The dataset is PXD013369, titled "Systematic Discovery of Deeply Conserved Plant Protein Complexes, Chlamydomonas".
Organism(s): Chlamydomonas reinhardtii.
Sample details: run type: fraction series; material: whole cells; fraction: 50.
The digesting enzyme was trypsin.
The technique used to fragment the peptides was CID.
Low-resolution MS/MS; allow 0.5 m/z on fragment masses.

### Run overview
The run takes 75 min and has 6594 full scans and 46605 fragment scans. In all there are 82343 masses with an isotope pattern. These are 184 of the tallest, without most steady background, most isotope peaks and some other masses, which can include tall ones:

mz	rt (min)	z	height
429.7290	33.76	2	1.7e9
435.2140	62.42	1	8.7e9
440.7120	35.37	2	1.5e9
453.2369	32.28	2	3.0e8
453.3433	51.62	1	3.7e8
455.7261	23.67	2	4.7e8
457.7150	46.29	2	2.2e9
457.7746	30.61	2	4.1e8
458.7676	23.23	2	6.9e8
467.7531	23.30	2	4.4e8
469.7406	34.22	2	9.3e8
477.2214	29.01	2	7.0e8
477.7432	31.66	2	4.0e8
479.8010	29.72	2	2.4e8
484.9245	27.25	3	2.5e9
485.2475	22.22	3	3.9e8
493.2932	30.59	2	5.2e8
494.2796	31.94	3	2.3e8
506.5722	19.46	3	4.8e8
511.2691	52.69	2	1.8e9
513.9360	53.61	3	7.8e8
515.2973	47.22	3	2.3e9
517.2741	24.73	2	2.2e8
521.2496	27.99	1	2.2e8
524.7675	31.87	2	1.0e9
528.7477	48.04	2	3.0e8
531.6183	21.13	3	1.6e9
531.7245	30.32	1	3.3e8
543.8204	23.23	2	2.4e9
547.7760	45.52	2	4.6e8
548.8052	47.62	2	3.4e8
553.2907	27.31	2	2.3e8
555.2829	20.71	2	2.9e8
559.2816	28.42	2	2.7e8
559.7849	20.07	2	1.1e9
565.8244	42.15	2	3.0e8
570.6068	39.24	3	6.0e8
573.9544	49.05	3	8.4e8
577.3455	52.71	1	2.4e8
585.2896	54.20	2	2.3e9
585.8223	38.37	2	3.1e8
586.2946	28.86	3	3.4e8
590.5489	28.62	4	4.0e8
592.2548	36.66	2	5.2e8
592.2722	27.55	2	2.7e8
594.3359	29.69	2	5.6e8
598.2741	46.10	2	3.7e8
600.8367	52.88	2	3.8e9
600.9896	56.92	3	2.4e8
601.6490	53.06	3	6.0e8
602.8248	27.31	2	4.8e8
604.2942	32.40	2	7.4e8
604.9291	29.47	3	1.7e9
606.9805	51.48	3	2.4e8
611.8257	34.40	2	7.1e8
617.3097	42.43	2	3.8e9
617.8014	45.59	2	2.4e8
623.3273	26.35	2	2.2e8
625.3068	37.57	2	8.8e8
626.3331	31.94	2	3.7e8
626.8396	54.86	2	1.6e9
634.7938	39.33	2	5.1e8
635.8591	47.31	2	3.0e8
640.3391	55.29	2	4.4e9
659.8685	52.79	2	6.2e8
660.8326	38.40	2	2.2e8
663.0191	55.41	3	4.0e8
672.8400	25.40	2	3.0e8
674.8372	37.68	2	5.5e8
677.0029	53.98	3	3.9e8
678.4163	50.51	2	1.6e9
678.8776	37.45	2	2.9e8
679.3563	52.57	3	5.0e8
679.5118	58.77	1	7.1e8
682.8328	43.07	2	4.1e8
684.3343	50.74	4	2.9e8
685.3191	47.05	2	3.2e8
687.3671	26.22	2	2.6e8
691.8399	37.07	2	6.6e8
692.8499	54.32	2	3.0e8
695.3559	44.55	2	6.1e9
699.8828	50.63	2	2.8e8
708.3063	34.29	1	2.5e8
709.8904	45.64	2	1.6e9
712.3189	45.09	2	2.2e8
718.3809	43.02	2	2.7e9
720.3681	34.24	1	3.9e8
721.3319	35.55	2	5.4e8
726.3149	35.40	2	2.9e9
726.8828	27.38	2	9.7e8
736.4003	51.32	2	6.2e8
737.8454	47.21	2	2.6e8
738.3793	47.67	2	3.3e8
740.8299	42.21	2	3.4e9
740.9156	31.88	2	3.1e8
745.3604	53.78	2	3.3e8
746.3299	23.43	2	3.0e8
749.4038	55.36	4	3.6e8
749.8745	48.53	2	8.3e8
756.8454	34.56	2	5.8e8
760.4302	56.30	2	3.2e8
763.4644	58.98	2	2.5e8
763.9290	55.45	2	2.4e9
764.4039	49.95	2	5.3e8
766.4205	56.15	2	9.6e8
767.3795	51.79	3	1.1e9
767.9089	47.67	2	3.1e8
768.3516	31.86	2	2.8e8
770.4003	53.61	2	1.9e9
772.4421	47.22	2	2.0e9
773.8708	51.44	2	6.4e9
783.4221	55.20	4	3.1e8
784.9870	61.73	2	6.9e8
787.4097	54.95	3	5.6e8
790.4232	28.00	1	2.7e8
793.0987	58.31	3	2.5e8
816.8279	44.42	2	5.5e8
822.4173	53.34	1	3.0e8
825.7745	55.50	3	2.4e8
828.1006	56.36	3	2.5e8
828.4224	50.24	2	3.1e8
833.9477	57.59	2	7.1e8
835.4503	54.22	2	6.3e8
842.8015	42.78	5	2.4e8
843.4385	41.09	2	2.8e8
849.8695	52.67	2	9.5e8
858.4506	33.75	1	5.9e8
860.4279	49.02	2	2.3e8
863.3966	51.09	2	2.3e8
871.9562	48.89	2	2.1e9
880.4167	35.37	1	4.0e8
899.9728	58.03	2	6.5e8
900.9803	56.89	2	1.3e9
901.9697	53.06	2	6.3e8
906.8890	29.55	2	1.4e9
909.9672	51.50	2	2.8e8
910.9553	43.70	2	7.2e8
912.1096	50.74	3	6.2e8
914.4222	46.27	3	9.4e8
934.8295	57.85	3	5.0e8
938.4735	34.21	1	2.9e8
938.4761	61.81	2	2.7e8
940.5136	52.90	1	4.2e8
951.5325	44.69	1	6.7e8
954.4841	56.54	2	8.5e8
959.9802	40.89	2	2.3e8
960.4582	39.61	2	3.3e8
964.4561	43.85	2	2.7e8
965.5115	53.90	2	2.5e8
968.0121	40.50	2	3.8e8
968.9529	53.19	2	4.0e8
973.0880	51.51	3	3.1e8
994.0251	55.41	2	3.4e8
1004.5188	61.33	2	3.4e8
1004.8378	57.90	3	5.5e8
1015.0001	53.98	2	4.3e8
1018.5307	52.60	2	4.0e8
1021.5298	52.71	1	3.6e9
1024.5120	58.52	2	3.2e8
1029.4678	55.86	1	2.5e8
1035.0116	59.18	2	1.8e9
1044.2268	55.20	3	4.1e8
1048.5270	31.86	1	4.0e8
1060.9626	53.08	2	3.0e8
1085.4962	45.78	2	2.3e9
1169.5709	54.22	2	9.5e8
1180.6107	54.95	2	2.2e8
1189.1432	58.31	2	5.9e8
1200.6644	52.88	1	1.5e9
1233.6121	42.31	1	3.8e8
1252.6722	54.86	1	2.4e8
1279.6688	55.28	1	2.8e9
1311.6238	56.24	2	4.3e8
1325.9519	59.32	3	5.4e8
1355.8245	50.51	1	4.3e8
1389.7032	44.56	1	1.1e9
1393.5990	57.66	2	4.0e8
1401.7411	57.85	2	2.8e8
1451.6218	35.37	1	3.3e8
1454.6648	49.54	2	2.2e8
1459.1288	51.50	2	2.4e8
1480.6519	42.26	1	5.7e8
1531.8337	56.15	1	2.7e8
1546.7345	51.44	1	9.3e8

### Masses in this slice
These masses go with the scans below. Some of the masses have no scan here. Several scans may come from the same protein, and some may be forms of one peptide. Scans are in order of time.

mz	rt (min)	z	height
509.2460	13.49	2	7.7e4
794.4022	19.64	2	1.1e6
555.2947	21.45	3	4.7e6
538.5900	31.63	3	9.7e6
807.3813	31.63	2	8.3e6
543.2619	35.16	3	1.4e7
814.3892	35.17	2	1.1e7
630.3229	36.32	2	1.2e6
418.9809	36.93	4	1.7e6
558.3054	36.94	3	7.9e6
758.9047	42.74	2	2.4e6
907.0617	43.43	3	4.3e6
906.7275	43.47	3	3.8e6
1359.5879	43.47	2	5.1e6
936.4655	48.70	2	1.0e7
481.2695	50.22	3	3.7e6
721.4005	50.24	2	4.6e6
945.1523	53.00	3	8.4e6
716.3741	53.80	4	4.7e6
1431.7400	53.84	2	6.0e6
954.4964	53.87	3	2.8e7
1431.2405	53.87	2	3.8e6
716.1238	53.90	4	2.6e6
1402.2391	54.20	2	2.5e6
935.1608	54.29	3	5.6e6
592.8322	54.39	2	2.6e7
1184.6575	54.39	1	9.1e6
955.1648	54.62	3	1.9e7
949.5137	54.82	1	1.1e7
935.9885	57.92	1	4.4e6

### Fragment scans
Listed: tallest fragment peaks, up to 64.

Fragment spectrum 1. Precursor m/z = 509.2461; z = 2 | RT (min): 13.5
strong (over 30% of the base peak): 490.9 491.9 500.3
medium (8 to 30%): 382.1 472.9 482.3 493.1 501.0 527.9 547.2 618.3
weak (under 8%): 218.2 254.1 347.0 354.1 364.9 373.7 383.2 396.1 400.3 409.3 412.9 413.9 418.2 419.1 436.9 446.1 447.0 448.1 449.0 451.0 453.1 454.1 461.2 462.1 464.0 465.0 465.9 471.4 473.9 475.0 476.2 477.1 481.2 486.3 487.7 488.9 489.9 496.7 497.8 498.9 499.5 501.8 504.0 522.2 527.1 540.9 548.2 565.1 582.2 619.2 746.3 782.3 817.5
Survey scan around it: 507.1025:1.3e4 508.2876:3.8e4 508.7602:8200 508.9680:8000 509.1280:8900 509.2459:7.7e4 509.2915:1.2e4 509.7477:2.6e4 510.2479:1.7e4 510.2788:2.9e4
Peak annotations: 218.2: y2 +AK, 418.2: y4 +AE, 547.2: y5 +E, 618.3: y6 +A, 746.3: y7 +Q, 817.5: y8 +A, 254.1: b3-H2O, 382.1: b4-H2O, 782.3: b8-H2O, 500.3: p-H2O²⁺, 548.2: y5 13C, 619.2: y6 13C
Proposed sequence: EAAQAEAEAK
Reliability: 0.99

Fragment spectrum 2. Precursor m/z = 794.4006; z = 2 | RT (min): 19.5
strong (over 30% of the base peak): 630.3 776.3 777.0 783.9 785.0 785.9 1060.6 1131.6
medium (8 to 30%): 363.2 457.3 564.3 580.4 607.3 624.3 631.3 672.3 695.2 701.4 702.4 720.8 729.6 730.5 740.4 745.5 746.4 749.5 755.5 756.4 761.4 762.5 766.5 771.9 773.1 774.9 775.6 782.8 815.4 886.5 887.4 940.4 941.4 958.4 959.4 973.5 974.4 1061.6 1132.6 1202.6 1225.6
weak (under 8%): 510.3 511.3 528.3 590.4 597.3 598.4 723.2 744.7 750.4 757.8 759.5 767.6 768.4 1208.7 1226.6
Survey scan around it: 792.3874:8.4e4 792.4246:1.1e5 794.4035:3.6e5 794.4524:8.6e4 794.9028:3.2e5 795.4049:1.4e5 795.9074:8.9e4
Peak annotations: 363.2: y3 +TDK, 630.3: y6 +PAV, 701.4: y7 +A, 815.4: y8 +N, 886.5: y9 +A, 973.5: y10 +S, 1060.6: y11 +S, 1131.6: y12 +A, 1202.6: y13 +A, 457.3: b5, 528.3: b6 +A, 958.4: b11, 1225.6: b14 +PAV, 510.3: b6-H2O, 511.3: b6-NH3, 597.3: b7-H2O, 940.4: b11-H2O, 941.4: b11-NH3, 1208.7: b14-NH3, 785.0: p-H2O²⁺, 631.3: y6 13C, 959.4: b11 13C, 974.4: y10 13C, 1061.6: y11 13C, 1132.6: y12 13C, 1226.6: b14 13C
Proposed sequence: IANSAASSANAPAVTDK
Reliability: 0.99

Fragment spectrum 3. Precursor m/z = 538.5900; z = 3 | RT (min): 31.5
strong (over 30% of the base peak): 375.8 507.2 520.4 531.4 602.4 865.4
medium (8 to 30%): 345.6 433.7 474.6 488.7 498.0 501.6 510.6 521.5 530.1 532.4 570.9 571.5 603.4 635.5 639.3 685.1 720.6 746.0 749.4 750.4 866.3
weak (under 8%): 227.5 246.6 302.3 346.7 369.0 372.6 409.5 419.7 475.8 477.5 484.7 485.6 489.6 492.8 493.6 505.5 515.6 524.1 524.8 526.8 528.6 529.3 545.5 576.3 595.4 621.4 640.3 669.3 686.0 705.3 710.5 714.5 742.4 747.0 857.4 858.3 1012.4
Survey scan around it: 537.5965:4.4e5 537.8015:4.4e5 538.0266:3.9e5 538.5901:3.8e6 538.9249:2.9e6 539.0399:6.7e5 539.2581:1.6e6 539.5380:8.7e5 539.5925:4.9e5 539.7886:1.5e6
Peak annotations: 474.6: y4, 531.4: y5 +G, 602.4: y6 +A, 749.4: y7 +F, 488.7: y9²⁺ +PE, 409.5: b4, 639.3: b6 +DD, 369.0: b7²⁺ +P, 865.4: b8 +E, 1012.4: b9 +F, 507.2: b9²⁺, 570.9: b11²⁺ +AG, 635.5: b12²⁺ +E, 685.1: b13²⁺ +V, 720.6: b14²⁺ +A, 621.4: b6-H2O, 498.0: b9-H2O²⁺, 532.4: y5 13C, 640.3: b6 13C, 750.4: y7 13C, 866.3: b8 13C
Proposed sequence: SHLADDPEFAGEVAR
Reliability: 0.99

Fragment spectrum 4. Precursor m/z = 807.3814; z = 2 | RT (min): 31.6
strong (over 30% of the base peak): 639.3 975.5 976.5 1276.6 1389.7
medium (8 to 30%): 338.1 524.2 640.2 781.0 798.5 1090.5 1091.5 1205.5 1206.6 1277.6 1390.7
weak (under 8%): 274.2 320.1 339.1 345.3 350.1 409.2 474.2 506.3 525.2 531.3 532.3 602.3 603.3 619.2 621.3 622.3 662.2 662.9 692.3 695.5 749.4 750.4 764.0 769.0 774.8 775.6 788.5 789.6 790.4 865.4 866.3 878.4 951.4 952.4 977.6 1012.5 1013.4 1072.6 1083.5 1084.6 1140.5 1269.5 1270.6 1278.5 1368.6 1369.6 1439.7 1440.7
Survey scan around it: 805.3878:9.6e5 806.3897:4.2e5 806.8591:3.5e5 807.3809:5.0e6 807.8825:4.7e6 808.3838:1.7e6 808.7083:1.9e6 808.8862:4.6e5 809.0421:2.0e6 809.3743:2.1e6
Same neutral mass as scan 3, in a different charge state and at about the same time. Recurring here: that scan's b4, b6, b8, b9, y5, y6 and y7.
Peak annotations: 345.3: y3 +VAR, 531.3: y5 +GE, 602.3: y6 +A, 749.4: y7 +F, 878.4: y8 +E, 975.5: y9 +P, 1090.5: y10 +D, 1205.5: y11 +D, 1276.6: y12 +A, 1389.7: y13 +L, 695.5: y13²⁺, 764.0: y14²⁺ +H, 338.1: b3 +SHL, 409.2: b4 +A, 524.2: b5 +D, 639.3: b6 +D, 865.4: b8 +PE, 1012.5: b9 +F, 1083.5: b10 +A, 1140.5: b11 +G, 1269.5: b12 +E, 1368.6: b13 +V, 1439.7: b14 +A, 320.1: b3-H2O, 506.3: b5-H2O, 621.3: b6-H2O, 798.5: p-H2O²⁺, 525.2: b5 13C, 532.3: y5 13C, 603.3: y6 13C, 622.3: b6-H2O 13C, 640.2: b6 13C, 750.4: y7 13C, 866.3: b8 13C, 976.5: y9 13C, 1013.4: b9 13C, 1084.6: b10 13C, 1091.5: y10 13C, 1206.6: y11 13C, 1270.6: b12 13C, 1277.6: y12 13C, 1369.6: b13 13C, 1390.7: y13 13C, 1440.7: b14 13C
Proposed sequence: SHLADDPEFAGEVAR
Reliability: 0.99

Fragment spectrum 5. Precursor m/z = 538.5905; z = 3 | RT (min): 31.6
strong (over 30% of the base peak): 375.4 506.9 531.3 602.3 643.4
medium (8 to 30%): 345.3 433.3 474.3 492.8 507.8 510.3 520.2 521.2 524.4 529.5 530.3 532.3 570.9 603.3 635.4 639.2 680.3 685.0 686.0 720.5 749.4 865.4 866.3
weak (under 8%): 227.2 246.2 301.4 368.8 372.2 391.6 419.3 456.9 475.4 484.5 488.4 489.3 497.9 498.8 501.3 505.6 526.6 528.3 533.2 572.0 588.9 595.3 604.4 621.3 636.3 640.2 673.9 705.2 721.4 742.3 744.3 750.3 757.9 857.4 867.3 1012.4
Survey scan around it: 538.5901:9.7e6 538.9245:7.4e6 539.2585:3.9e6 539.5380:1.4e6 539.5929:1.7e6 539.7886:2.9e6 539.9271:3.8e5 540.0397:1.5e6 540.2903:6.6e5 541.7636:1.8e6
Same neutral mass as scan 4, in a different charge state and at about the same time. Shared peaks include that scan's b6, b8, b9, y3, y5, y6 and y7.
Peak annotations: 246.2: y2 +AR, 345.3: y3 +V, 474.3: y4 +E, 531.3: y5 +G, 602.3: y6 +A, 749.4: y7 +F, 375.4: y7²⁺, 488.4: y9²⁺ +PE, 639.2: b6, 368.8: b7²⁺ +P, 865.4: b8 +E, 433.3: b8²⁺, 1012.4: b9 +F, 506.9: b9²⁺, 570.9: b11²⁺ +AG, 635.4: b12²⁺ +E, 685.0: b13²⁺ +V, 720.5: b14²⁺ +A, 621.3: b6-H2O, 475.4: y4 13C, 532.3: y5 13C, 640.2: b6 13C, 750.3: y7 13C, 866.3: b8 13C
Proposed sequence: SHLADDPEFAGEVAR
Reliability: 0.99

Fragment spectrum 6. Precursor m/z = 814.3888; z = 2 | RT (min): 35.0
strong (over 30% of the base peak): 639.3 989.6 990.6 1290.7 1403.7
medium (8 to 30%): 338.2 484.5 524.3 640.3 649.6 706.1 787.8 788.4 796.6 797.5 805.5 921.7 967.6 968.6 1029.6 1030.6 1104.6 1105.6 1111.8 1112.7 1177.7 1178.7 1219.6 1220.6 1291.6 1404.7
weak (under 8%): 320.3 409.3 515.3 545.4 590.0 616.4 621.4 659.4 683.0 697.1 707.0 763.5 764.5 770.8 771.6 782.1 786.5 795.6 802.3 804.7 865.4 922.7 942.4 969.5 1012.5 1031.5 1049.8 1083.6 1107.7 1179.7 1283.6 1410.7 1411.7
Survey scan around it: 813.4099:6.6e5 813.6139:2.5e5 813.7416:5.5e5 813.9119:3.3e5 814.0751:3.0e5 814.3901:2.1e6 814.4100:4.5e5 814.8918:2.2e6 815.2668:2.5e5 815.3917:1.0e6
Peak annotations: 545.4: y5, 616.4: y6 +A, 763.5: y7 +F, 989.6: y9 +PE, 1104.6: y10 +D, 1219.6: y11 +D, 1290.7: y12 +A, 1403.7: y13 +L, 338.2: b3 +SHL, 409.3: b4 +A, 524.3: b5 +D, 639.3: b6 +D, 865.4: b8 +PE, 1012.5: b9 +F, 1083.6: b10 +A, 1283.6: b12 +AE, 320.3: b3-H2O, 621.4: b6-H2O, 805.5: p-H2O²⁺, 640.3: b6 13C, 990.6: y9 13C, 1105.6: y10 13C, 1220.6: y11 13C, 1291.6: y12 13C, 1404.7: y13 13C
Proposed sequence: SHLADDPEFAAEVAR
Reliability: 0.99

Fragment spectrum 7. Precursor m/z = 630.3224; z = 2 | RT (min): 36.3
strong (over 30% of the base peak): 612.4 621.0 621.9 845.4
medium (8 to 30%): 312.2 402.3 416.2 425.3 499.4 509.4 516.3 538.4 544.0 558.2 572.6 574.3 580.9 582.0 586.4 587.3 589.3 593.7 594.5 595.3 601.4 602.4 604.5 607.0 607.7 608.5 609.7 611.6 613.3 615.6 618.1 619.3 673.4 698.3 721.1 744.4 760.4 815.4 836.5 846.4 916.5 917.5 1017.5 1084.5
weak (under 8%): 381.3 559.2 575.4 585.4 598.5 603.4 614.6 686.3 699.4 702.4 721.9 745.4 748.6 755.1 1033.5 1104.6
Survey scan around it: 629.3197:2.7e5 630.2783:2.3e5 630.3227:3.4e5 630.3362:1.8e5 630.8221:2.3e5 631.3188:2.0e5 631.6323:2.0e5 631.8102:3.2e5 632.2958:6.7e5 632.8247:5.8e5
Peak annotations: 312.2: y2 +HR, 425.3: y3 +L, 538.4: y4 +L, 698.3: y5 +C[+57.0215], 845.4: y6 +F, 916.5: y7 +A, 1017.5: y8 +T, 509.4: y8²⁺, 1104.6: y9 +S, 601.4: y10²⁺ +P, 1084.5: b10, 621.0: p-H2O²⁺, 699.4: y5 13C, 846.4: y6 13C, 917.5: y7 13C
Proposed sequence: GPSTAFC[+57.0215]LLHR picked at isotope +1
Reliability: 0.90

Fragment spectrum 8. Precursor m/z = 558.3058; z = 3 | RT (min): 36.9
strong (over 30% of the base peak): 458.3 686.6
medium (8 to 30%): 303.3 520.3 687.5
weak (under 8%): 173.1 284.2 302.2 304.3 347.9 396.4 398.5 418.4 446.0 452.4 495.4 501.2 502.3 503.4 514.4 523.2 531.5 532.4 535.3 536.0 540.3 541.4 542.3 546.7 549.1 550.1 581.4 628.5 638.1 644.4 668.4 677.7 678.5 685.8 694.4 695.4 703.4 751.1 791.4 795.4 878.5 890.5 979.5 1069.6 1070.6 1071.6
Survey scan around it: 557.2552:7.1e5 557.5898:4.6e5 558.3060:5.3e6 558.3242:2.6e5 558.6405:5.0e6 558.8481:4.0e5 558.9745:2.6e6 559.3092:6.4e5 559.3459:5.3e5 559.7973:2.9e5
Peak annotations: 303.3: y2 +KR, 418.4: y3 +D, 531.5: y4 +L, 694.4: y5 +Y, 638.1: y10²⁺, 686.6: y11²⁺ +P, 458.3: y11³⁺, 751.1: y12²⁺ +E, 520.3: y13³⁺ +G, 302.2: b3 +DGE, 446.0: y7-H2O²⁺, 284.2: b3-H2O, 532.4: y4 13C, 695.4: y5 13C
Proposed sequence: DGEPLRPITYLDKR
Reliability: 0.99

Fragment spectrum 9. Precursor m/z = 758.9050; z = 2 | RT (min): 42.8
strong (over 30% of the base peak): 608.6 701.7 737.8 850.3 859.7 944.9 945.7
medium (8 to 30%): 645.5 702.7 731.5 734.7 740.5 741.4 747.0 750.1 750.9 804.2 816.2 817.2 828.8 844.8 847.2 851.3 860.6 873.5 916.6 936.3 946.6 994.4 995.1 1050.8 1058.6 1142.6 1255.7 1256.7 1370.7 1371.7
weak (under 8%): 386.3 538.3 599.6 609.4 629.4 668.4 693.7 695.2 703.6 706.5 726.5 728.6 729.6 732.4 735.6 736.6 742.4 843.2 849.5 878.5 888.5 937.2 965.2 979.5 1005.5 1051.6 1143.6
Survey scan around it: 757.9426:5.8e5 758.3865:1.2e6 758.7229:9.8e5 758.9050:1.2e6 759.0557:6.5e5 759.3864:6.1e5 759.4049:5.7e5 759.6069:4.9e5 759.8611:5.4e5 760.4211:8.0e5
Peak annotations: 538.3: y4, 849.5: y7 +PIT, 1005.5: y8 +R, 608.6: y10²⁺ +PL, 701.7: y12²⁺ +GE, 668.4: b6, 878.5: b8 +PI, 979.5: b9 +T, 1142.6: b10 +Y, 1255.7: b11 +L, 1370.7: b12 +D, 750.1: p-H2O²⁺, 1143.6: b10 13C, 1256.7: b11 13C, 1371.7: b12 13C
Proposed sequence: DGEPLRPITYLDK
Reliability: 0.99

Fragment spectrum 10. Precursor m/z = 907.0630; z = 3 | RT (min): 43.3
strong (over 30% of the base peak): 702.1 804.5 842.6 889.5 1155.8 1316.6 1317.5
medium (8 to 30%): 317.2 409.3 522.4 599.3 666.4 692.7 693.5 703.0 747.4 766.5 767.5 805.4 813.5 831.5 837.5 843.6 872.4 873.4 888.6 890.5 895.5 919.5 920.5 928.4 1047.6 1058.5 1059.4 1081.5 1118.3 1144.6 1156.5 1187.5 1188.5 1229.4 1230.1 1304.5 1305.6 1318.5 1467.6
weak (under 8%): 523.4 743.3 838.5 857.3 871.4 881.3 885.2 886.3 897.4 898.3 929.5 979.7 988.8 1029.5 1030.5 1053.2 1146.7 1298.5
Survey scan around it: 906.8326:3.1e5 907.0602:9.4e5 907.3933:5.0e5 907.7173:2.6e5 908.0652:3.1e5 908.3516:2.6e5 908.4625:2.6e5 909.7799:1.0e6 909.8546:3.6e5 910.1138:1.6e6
Peak annotations: 409.3: y3 +FSR, 522.4: y4 +L, 747.4: y6 +PQ, 804.5: y7 +G, 919.5: y8 +D, 1047.6: y9 +Q, 702.1: y12²⁺ +PEE, 766.5: y13²⁺ +E, 895.5: y15²⁺ +EE, 988.8: y17²⁺ +EG, 1053.2: y18²⁺ +E, 743.3: b8, 872.4: b9 +E, 929.5: b10 +G, 1058.5: b11 +E, 1187.5: b12 +E, 1316.6: b13 +E, 1155.8: b22²⁺, 1229.4: b23²⁺ +F, 1029.5: y9-H2O, 886.3: y15-H2O²⁺, 979.7: y17-H2O²⁺, 1298.5: b13-H2O, 1146.7: b22-H2O²⁺, 805.4: y7 13C, 873.4: b9 13C, 920.5: y8 13C, 1059.4: b11 13C, 1188.5: b12 13C, 1317.5: b13 13C
Proposed sequence: AAAAAEEEEGEEEPEEQDGPQLFSR picked at isotope +1
Reliability: 0.99

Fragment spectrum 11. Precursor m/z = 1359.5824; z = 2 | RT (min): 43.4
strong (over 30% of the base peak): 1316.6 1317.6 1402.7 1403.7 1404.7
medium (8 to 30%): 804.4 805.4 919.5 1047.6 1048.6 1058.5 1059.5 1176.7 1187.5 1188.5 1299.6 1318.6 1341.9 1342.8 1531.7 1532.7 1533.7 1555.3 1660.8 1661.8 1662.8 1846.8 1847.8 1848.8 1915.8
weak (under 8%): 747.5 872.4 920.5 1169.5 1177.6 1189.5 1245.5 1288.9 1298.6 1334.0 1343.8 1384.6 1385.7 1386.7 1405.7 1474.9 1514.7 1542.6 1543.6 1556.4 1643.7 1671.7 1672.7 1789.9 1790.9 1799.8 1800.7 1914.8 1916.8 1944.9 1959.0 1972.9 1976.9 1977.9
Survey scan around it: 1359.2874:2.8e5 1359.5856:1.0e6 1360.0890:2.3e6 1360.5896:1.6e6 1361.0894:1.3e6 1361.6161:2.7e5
Peak annotations: 747.5: y6, 804.4: y7 +G, 919.5: y8 +D, 1047.6: y9 +Q, 1176.7: y10 +E, 1402.7: y12 +PE, 1531.7: y13 +E, 1660.8: y14 +E, 1789.9: y15 +E, 1846.8: y16 +G, 872.4: b9, 1058.5: b11 +GE, 1187.5: b12 +E, 1316.6: b13 +E, 1542.6: b15 +PE, 1671.7: b16 +E, 1799.8: b17 +Q, 1914.8: b18 +D, 1384.6: y12-H2O, 1959.0: y17-NH3, 1169.5: b12-H2O, 1298.6: b13-H2O, 1299.6: b13-NH3, 805.4: y7 13C, 920.5: y8 13C, 1177.6: y10 13C, 1188.5: b12 13C, 1317.6: b13 13C, 1543.6: b15 13C, 1672.7: b16 13C
Proposed sequence: AAAAAEEEEGEEEPEEQDGPQLFSR
Reliability: 0.90

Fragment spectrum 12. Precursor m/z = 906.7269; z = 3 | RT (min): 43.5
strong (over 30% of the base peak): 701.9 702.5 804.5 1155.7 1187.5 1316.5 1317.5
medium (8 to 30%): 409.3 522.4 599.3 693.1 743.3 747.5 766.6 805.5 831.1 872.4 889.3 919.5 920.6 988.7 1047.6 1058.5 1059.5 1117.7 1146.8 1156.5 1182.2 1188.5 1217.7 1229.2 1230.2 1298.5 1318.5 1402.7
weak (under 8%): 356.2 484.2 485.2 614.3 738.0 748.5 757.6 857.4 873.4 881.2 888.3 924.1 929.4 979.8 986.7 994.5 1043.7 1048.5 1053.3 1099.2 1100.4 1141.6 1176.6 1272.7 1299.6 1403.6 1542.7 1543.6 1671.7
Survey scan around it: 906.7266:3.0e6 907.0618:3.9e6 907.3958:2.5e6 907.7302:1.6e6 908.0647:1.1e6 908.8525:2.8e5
The same neutral mass as scan 11, at another charge and at about the same time. Shared peaks include that scan's b15, b16, y6, y7, y8, y9, y10 and y12.
Peak annotations: 409.3: y3 +FSR, 522.4: y4 +L, 747.5: y6 +PQ, 804.5: y7 +G, 919.5: y8 +D, 1047.6: y9 +Q, 1176.6: y10 +E, 1402.7: y12 +PE, 701.9: y12²⁺, 766.6: y13²⁺ +E, 831.1: y14²⁺ +E, 924.1: y16²⁺ +GE, 988.7: y17²⁺ +E, 1053.3: y18²⁺ +E, 1117.7: y19²⁺ +E, 1182.2: y20²⁺ +E, 1217.7: y21²⁺ +A, 356.2: b5, 614.3: b7 +EE, 743.3: b8 +E, 872.4: b9 +E, 929.4: b10 +G, 1058.5: b11 +E, 1187.5: b12 +E, 1316.5: b13 +E, 1542.7: b15 +PE, 1671.7: b16 +E, 986.7: b19²⁺ +QDG, 1099.2: b21²⁺ +PQ, 1155.7: b22²⁺ +L, 1229.2: b23²⁺ +F, 1272.7: b24²⁺ +S, 693.1: y12-H2O²⁺, 1298.5: b13-H2O, 1146.8: b22-H2O²⁺, 748.5: y6 13C, 805.5: y7 13C, 873.4: b9 13C, 920.6: y8 13C, 1048.5: y9 13C, 1059.5: b11 13C, 1188.5: b12 13C, 1299.6: b13-H2O 13C, 1317.5: b13 13C, 1403.6: y12 13C, 1543.6: b15 13C
Proposed sequence: AAAAAEEEEGEEEPEEQDGPQLFSR
Reliability: 0.99

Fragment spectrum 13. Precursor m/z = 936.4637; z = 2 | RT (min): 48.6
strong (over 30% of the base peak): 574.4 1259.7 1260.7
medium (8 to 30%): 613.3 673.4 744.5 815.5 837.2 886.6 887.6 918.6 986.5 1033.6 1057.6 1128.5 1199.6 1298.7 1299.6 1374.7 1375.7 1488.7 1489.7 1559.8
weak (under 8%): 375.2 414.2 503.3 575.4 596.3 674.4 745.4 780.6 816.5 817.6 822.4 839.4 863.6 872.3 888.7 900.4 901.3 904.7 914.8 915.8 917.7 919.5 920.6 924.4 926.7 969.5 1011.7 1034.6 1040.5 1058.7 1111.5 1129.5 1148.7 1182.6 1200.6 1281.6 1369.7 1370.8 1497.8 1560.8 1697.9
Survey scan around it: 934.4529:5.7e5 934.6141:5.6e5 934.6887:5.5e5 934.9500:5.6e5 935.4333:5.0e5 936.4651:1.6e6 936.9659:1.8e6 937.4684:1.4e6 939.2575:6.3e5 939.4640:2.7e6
Peak annotations: 375.2: y3 +AER, 503.3: y4 +Q, 574.4: y5 +A, 673.4: y6 +V, 744.5: y7 +A, 815.5: y8 +A, 886.6: y9 +A, 1033.6: y10 +F, 1259.7: y12 +PE, 1374.7: y13 +D, 1488.7: y14 +N, 1559.8: y15 +A, 780.6: y15²⁺, 837.2: y16²⁺ +L, 613.3: b6, 839.4: b8 +PE, 986.5: b9 +F, 1057.6: b10 +A, 1128.5: b11 +A, 1199.6: b12 +A, 1298.7: b13 +V, 1369.7: b14 +A, 1497.8: b15 +Q, 1697.9: b17 +AE, 596.3: b6-NH3, 822.4: b8-NH3, 969.5: b9-NH3, 1040.5: b10-NH3, 1111.5: b11-NH3, 1182.6: b12-NH3, 1281.6: b13-NH3, 575.4: y5 13C, 674.4: y6 13C, 745.4: y7 13C, 816.5: y8 13C, 887.6: y9 13C, 1034.6: y10 13C, 1058.7: b10 13C, 1129.5: b11 13C, 1200.6: b12 13C, 1260.7: y12 13C, 1299.6: b13 13C, 1370.8: b14 13C, 1375.7: y13 13C, 1489.7: y14 13C, 1560.8: y15 13C
Proposed sequence: AQLANDPEFAAAVAQAER
Reliability: 0.99

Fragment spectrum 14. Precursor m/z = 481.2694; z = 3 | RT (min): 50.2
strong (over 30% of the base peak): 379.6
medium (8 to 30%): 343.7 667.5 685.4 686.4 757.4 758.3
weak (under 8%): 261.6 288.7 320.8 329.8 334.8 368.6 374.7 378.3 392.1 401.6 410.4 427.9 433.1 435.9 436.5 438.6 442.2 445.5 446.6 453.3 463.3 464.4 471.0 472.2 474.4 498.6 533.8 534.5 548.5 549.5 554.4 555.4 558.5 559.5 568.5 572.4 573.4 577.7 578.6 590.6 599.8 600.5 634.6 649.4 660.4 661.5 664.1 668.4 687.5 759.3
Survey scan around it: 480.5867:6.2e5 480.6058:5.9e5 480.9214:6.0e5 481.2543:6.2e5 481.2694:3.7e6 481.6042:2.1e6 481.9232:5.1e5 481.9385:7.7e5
Peak annotations: 474.4: y3 +WLR, 660.4: y4 +W, 757.4: y5 +P, 379.6: y5²⁺, 435.9: y6²⁺ +L, 572.4: b6, 685.4: b7 +L, 554.4: b6-H2O, 667.5: b7-H2O, 555.4: b6-H2O 13C, 573.4: b6 13C, 661.5: y4 13C, 686.4: b7 13C, 758.3: y5 13C
Proposed sequence: EKGVSALPWWLR
Reliability: 0.95

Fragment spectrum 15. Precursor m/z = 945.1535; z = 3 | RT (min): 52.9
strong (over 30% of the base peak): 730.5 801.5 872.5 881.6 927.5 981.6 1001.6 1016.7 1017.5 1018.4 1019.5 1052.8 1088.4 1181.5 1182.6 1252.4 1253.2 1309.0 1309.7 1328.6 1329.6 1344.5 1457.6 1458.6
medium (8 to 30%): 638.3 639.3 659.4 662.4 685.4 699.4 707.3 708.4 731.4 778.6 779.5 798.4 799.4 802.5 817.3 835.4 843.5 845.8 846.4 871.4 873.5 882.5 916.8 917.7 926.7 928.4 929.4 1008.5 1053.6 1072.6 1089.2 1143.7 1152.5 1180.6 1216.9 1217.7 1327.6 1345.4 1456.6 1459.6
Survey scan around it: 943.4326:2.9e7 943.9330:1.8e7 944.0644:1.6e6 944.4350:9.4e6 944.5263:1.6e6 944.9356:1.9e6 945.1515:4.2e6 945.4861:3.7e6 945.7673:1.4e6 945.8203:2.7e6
Peak annotations: 659.4: y6, 730.5: y7 +A, 801.5: y8 +A, 872.5: y9 +A, 1001.6: y10 +E, 1072.6: y11 +A, 1143.7: y12 +A, 846.4: b18²⁺, 881.6: b19²⁺ +A, 981.6: b21²⁺ +AE, 1052.8: b23²⁺ +AA, 1088.4: b24²⁺ +A, 1152.5: b25²⁺ +Q, 1216.9: b26²⁺ +E, 1252.4: b27²⁺ +A, 1309.0: b28²⁺ +L, 1344.5: b29²⁺ +A, 731.4: y7 13C, 802.5: y8 13C, 873.5: y9 13C
Proposed sequence: GRPITPEQAAEANAAAAAAAEAAAQEALAK
Reliability: 0.90

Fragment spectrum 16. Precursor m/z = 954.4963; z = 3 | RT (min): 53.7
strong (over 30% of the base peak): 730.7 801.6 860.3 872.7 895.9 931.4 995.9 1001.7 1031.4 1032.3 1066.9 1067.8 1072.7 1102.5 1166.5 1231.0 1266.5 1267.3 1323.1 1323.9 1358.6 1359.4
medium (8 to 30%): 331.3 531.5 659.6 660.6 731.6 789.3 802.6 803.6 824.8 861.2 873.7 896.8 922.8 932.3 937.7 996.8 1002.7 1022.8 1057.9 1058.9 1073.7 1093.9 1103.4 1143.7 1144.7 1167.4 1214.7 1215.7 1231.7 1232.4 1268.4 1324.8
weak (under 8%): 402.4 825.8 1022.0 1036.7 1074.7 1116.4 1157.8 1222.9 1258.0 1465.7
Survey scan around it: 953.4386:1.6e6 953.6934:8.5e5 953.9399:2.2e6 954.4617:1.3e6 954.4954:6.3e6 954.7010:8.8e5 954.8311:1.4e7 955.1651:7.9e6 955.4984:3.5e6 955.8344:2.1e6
Peak annotations: 331.3: y3 +LAK, 402.4: y4 +A, 531.5: y5 +E, 659.6: y6 +Q, 730.7: y7 +A, 801.6: y8 +A, 872.7: y9 +A, 1001.7: y10 +E, 1072.7: y11 +A, 1143.7: y12 +A, 1214.7: y13 +A, 789.3: b16²⁺, 824.8: b17²⁺ +A, 860.3: b18²⁺ +A, 895.9: b19²⁺ +A, 931.4: b20²⁺ +A, 995.9: b21²⁺ +E, 1031.4: b22²⁺ +A, 1066.9: b23²⁺ +A, 1102.5: b24²⁺ +A, 1166.5: b25²⁺ +Q, 1231.0: b26²⁺ +E, 1266.5: b27²⁺ +A, 1323.1: b28²⁺ +L, 1358.6: b29²⁺ +A, 1231.7: b12-H2O, 1057.9: b23-H2O²⁺, 660.6: y6 13C, 731.6: y7 13C, 802.6: y8 13C, 873.7: y9 13C, 1002.7: y10 13C, 1073.7: y11 13C, 1144.7: y12 13C, 1215.7: y13 13C
Proposed sequence: GRPITPEQAAEVNAAAAAAAEAAAQEALAK
Reliability: 0.99

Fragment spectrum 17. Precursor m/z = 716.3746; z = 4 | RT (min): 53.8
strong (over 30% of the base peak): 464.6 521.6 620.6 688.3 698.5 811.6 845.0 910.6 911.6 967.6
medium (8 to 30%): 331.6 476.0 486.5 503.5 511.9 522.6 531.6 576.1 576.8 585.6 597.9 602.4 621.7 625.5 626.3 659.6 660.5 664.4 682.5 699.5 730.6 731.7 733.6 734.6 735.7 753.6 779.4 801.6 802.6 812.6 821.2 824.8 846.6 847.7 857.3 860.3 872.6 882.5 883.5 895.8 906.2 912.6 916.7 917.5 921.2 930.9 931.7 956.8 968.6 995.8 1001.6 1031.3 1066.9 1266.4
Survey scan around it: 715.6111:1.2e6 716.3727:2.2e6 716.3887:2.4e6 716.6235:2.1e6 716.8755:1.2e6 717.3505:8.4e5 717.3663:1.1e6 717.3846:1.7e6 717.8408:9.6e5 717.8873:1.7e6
Peak annotations: 531.6: y5, 659.6: y6 +Q, 730.6: y7 +A, 801.6: y8 +A, 872.6: y9 +A, 1001.6: y10 +E, 921.2: y20²⁺, 956.8: y21²⁺ +A, 476.0: b9²⁺, 576.1: b11²⁺ +AE, 625.5: b12²⁺ +V, 682.5: b13²⁺ +N, 753.6: b15²⁺ +AA, 824.8: b17²⁺ +AA, 860.3: b18²⁺ +A, 895.8: b19²⁺ +A, 995.8: b21²⁺ +AE, 1031.3: b22²⁺ +A, 1066.9: b23²⁺ +A, 1266.4: b27²⁺, 733.6: b7-H2O, 660.5: y6 13C, 731.7: y7 13C, 734.6: b7-H2O 13C, 802.6: y8 13C
Proposed sequence: GRPITPEQAAEVNAAAAAAAEAAAQEALAK picked at isotope +1
Reliability: 0.90
Not ruled out: GRPITPEQAAEVN[+0.9840]AAAAAAAEAAAQEALAK - 0.05
A deamidated peptide is hard to tell from a heavier isotope of the unmodified one.

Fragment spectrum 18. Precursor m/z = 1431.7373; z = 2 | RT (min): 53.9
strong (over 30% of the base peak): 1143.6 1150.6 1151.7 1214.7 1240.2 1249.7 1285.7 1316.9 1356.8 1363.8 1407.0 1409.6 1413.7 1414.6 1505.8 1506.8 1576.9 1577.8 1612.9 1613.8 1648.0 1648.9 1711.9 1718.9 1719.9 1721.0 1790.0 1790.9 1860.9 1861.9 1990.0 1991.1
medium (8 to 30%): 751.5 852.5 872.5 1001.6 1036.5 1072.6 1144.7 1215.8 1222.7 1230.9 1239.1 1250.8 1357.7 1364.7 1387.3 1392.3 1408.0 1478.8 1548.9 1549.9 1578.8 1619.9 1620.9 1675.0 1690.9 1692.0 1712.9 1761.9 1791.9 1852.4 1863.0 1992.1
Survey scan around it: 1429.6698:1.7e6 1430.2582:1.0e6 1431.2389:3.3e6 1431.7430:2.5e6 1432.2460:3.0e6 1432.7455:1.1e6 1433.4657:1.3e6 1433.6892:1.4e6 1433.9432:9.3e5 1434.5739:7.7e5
Peak annotations: 872.5: y9, 1001.6: y10 +E, 1072.6: y11 +A, 1143.6: y12 +A, 1214.7: y13 +A, 1285.7: y14 +A, 1356.8: y15 +A, 1612.9: y18 +NAA, 1711.9: y19 +V, 751.5: b7, 1150.6: b11, 1249.7: b12 +V, 1363.8: b13 +N, 1505.8: b15 +AA, 1576.9: b16 +A, 1648.0: b17 +A, 1718.9: b18 +A, 1790.0: b19 +A, 1860.9: b20 +A, 1990.0: b21 +E, 1230.9: b26²⁺, 1548.9: a16, 1619.9: a17, 1690.9: a18, 1761.9: a19, 1144.7: y12 13C, 1151.7: b11 13C, 1215.8: y13 13C, 1250.8: b12 13C, 1357.7: y15 13C, 1364.7: b13 13C, 1506.8: b15 13C, 1577.8: b16 13C, 1613.8: y18 13C, 1648.9: b17 13C, 1712.9: y19 13C, 1790.9: b19 13C, 1861.9: b20 13C, 1991.1: b21 13C
Proposed sequence: GRPITPEQAAEVNAAAAAAAEAAAQEALAK picked at isotope +1
Reliability: 0.65
Not ruled out: GRPITPEQAAEVN[+0.9840]AAAAAAAEAAAQEALAK - 0.20; another sequence or form - 0.15
A deamidated peptide is hard to tell from a heavier isotope of the unmodified one.

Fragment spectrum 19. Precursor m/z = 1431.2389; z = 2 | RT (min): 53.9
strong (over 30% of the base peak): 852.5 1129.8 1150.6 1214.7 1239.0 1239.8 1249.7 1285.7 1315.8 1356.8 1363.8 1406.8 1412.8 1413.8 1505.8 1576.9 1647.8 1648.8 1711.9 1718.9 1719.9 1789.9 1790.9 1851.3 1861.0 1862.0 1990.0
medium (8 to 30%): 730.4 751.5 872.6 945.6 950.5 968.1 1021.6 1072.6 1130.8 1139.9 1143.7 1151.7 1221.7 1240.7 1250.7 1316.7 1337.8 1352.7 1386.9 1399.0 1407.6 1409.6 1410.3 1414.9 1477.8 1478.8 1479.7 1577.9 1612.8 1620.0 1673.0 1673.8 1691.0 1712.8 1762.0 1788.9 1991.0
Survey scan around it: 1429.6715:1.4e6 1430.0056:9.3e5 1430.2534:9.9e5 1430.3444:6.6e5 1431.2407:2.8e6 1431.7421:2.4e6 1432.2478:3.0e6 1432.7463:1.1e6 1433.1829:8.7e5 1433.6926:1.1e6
The same neutral mass as scan 16, at another charge and at about the same time. Recurring here: scan 16's y7, y9, y11, y12 and y13.
Peak annotations: 730.4: y7, 872.6: y9 +AA, 1072.6: y11 +AE, 1143.7: y12 +A, 1214.7: y13 +A, 1285.7: y14 +A, 1356.8: y15 +A, 1612.8: y18 +NAA, 1711.9: y19 +V, 751.5: b7, 950.5: b9 +QA, 1021.6: b10 +A, 1150.6: b11 +E, 1249.7: b12 +V, 1363.8: b13 +N, 1505.8: b15 +AA, 1576.9: b16 +A, 1647.8: b17 +A, 1718.9: b18 +A, 1789.9: b19 +A, 1861.0: b20 +A, 1990.0: b21 +E, 1406.8: a14, 1477.8: a15, 1221.7: a12 or b26-H2O²⁺, 1151.7: b11 13C, 1250.7: b12 13C, 1577.9: b16 13C, 1648.8: b17 13C, 1712.8: y19 13C, 1719.9: b18 13C, 1790.9: b19 13C, 1862.0: b20 13C, 1991.0: b21 13C
Proposed sequence: GRPITPEQAAEVNAAAAAAAEAAAQEALAK
Reliability: 0.90

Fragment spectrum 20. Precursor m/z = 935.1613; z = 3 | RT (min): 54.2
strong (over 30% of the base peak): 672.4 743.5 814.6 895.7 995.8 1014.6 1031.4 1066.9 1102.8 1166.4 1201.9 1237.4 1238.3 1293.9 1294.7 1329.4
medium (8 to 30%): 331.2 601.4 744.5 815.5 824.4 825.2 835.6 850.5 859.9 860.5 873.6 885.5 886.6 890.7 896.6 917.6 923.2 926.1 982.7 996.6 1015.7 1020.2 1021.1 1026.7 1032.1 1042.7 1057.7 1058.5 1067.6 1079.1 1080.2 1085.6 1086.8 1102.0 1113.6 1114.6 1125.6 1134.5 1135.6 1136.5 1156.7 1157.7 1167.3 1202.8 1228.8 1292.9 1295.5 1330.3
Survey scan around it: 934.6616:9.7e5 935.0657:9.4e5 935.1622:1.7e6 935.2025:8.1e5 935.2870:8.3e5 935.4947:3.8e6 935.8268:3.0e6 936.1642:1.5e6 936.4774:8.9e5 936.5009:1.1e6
Peak annotations: 331.2: y3 +LAK, 601.4: y6 +QAA, 672.4: y7 +A, 743.5: y8 +A, 814.6: y9 +A, 1014.6: y11 +AE, 1085.6: y12 +A, 1156.7: y13 +A, 824.4: b17²⁺, 859.9: b18²⁺ +A, 895.7: b19²⁺ +A, 995.8: b21²⁺ +AE, 1031.4: b22²⁺ +A, 1066.9: b23²⁺ +A, 1102.0: b24²⁺ +A, 1166.4: b25²⁺ +Q, 1201.9: b26²⁺ +A, 1237.4: b27²⁺ +A, 1293.9: b28²⁺ +L, 1329.4: b29²⁺ +A, 886.6: b19-H2O²⁺, 1057.7: b23-H2O²⁺, 744.5: y8 13C, 815.5: y9 13C, 1015.7: y11 13C, 1086.8: y12 13C
Proposed sequence: GRPITPEQAAEVNAAAAAAAEAAAQAALAK
Reliability: 0.99

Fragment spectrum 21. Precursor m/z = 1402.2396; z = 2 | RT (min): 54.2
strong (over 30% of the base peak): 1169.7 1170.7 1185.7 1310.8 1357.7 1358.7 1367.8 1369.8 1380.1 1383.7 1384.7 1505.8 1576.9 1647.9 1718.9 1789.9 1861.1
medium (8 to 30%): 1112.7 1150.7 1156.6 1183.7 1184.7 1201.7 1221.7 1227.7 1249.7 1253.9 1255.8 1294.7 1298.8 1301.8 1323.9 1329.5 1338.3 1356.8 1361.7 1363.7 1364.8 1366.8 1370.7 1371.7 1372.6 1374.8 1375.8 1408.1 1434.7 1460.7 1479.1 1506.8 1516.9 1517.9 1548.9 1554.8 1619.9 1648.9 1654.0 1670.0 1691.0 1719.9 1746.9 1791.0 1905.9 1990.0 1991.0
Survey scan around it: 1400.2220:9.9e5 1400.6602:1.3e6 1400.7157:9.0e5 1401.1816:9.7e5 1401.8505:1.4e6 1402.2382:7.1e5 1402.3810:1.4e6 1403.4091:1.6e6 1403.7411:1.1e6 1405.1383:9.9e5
Peak annotations: 1156.6: y13, 1227.7: y14 +A, 1298.8: y15 +A, 1369.8: y16 +A, 1554.8: y18 +NA, 1654.0: y19 +V, 1150.7: b11, 1249.7: b12 +V, 1363.7: b13 +N, 1434.7: b14 +A, 1505.8: b15 +A, 1576.9: b16 +A, 1647.9: b17 +A, 1718.9: b18 +A, 1789.9: b19 +A, 1861.1: b20 +A, 1990.0: b21 +E, 1221.7: a12, 1548.9: a16, 1619.9: a17, 1691.0: a18, 1364.8: b13 13C, 1370.7: y16 13C, 1506.8: b15 13C, 1648.9: b17 13C, 1719.9: b18 13C, 1791.0: b19 13C, 1991.0: b21 13C
Proposed sequence: GRPITPEQAAEVNAAAAAAAEAAAQAALAK
Reliability: 0.90

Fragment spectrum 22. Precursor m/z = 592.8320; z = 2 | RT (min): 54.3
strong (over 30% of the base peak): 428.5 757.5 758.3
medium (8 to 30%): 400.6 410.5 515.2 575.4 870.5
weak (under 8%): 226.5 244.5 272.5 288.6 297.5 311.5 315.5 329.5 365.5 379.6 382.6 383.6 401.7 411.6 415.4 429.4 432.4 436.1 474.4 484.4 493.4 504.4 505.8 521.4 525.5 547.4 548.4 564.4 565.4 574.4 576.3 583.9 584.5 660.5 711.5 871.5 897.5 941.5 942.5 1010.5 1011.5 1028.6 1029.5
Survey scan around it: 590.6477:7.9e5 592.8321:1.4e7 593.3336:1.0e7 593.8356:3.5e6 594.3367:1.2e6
Peak annotations: 757.5: y5, 870.5: y6 +L, 941.5: y7 +A, 1028.6: y8 +S, 515.2: y8²⁺, 564.4: y9²⁺ +V, 428.5: b5, 897.5: b8 +PWW, 583.9: p-H2O²⁺, 429.4: b5 13C, 758.3: y5 13C, 871.5: y6 13C, 942.5: y7 13C, 1029.5: y8 13C
Proposed sequence: GVSALPWWLR
Reliability: 0.99

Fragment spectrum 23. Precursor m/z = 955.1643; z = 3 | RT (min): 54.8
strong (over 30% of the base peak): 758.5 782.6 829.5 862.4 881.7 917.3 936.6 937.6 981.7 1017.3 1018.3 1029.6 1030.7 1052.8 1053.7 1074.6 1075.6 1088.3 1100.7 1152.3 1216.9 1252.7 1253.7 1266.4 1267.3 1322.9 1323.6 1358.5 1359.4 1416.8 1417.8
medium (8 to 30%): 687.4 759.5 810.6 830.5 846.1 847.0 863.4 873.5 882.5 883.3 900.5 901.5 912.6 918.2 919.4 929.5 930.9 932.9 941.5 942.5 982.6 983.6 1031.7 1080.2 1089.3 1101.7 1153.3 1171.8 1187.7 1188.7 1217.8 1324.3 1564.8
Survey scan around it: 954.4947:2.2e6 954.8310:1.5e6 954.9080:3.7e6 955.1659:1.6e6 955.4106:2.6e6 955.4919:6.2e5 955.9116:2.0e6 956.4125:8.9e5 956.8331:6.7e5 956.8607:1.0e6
Peak annotations: 687.4: y6, 758.5: y7 +A, 829.5: y8 +A, 900.5: y9 +A, 1029.6: y10 +E, 1100.7: y11 +A, 1171.8: y12 +A, 810.6: b17²⁺, 846.1: b18²⁺ +A, 881.7: b19²⁺ +A, 917.3: b20²⁺ +A, 981.7: b21²⁺ +E, 1017.3: b22²⁺ +A, 1052.8: b23²⁺ +A, 1088.3: b24²⁺ +A, 1152.3: b25²⁺ +Q, 1216.9: b26²⁺ +E, 1266.4: b27²⁺ +V, 1322.9: b28²⁺ +L, 1358.5: b29²⁺ +A, 759.5: y7 13C, 830.5: y8 13C, 1101.7: y11 13C
Proposed sequence: GRPITPEQAAEANAAAAAAAEAAAQEVLAK picked at isotope +2
Reliability: 0.85
Not ruled out: another sequence or form - 0.15

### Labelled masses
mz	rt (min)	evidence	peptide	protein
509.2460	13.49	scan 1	EAAQAEAEAK	Sec20 C-terminal domain-containing protein (A0A2K3E180)
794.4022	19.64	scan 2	IANSAASSANAPAVTDK	Sec20 C-terminal domain-containing protein (A0A2K3E180)
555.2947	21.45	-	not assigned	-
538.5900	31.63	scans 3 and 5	SHLADDPEFAGEVAR	Sec20 C-terminal domain-containing protein (A0A2K3E180)
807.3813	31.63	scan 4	SHLADDPEFAGEVAR	Sec20 C-terminal domain-containing protein (A0A2K3E180)
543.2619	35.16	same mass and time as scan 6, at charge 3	SHLADDPEFAAEVAR	Sec20 C-terminal domain-containing protein (A0A2K3E180)
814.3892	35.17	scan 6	SHLADDPEFAAEVAR	Sec20 C-terminal domain-containing protein (A0A2K3E180)
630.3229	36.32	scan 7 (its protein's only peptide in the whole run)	GPSTAFC[+57.0215]LLHR picked at isotope +1	Pre-mRNA-splicing factor 38 (A8IDN7) (rests on one peptide)
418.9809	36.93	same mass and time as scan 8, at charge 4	DGEPLRPITYLDKR	Sec20 C-terminal domain-containing protein (A0A2K3E180)
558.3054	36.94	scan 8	DGEPLRPITYLDKR	Sec20 C-terminal domain-containing protein (A0A2K3E180)
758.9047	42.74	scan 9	DGEPLRPITYLDK	Sec20 C-terminal domain-containing protein (A0A2K3E180)
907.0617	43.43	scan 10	AAAAAEEEEGEEEPEEQDGPQLFSR picked at isotope +1	Sec20 C-terminal domain-containing protein (A0A2K3E180)
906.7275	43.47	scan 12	AAAAAEEEEGEEEPEEQDGPQLFSR	Sec20 C-terminal domain-containing protein (A0A2K3E180)
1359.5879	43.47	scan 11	AAAAAEEEEGEEEPEEQDGPQLFSR	Sec20 C-terminal domain-containing protein (A0A2K3E180)
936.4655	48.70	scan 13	AQLANDPEFAAAVAQAER	Sec20 C-terminal domain-containing protein (A0A2K3E180)
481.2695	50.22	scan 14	EKGVSALPWWLR	Sec20 C-terminal domain-containing protein (A0A2K3E180)
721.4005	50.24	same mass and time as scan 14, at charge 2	EKGVSALPWWLR	Sec20 C-terminal domain-containing protein (A0A2K3E180)
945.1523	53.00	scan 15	GRPITPEQAAEANAAAAAAAEAAAQEALAK	Sec20 C-terminal domain-containing protein (A0A2K3E180)
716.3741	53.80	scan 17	GRPITPEQAAEVNAAAAAAAEAAAQEALAK picked at isotope +1	Sec20 C-terminal domain-containing protein (A0A2K3E180)
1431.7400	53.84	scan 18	GRPITPEQAAEVNAAAAAAAEAAAQEALAK picked at isotope +1 (uncertain)	Sec20 C-terminal domain-containing protein (A0A2K3E180)
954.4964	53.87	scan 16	GRPITPEQAAEVNAAAAAAAEAAAQEALAK	Sec20 C-terminal domain-containing protein (A0A2K3E180)
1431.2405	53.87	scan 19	GRPITPEQAAEVNAAAAAAAEAAAQEALAK	Sec20 C-terminal domain-containing protein (A0A2K3E180)
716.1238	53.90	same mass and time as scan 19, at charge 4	GRPITPEQAAEVNAAAAAAAEAAAQEALAK	Sec20 C-terminal domain-containing protein (A0A2K3E180)
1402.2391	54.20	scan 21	GRPITPEQAAEVNAAAAAAAEAAAQAALAK	Sec20 C-terminal domain-containing protein (A0A2K3E180)
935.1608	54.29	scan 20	GRPITPEQAAEVNAAAAAAAEAAAQAALAK	Sec20 C-terminal domain-containing protein (A0A2K3E180)
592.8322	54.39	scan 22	GVSALPWWLR	Sec20 C-terminal domain-containing protein (A0A2K3E180)
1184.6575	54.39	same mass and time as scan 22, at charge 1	GVSALPWWLR	Sec20 C-terminal domain-containing protein (A0A2K3E180)
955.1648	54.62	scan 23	GRPITPEQAAEANAAAAAAAEAAAQEVLAK picked at isotope +2	Sec20 C-terminal domain-containing protein (A0A2K3E180)
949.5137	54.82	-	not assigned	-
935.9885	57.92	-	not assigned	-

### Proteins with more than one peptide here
- Scans 1, 2, 3, 4, 5, 6, 8, 9, 10, 11, 12, 13, 14, 15, 16, 17, 18, 19, 20, 21, 22 and 23: 14 peptides of Sec20 C-terminal domain-containing protein (CHLRE_02g090650v5, A0A2K3E180). These scans cover residues 40-56, 779-808, 882-911, 978-1004, 1147-1164, 1325-1339, 1353-1431 and 1495-1524 of its 2660 residues.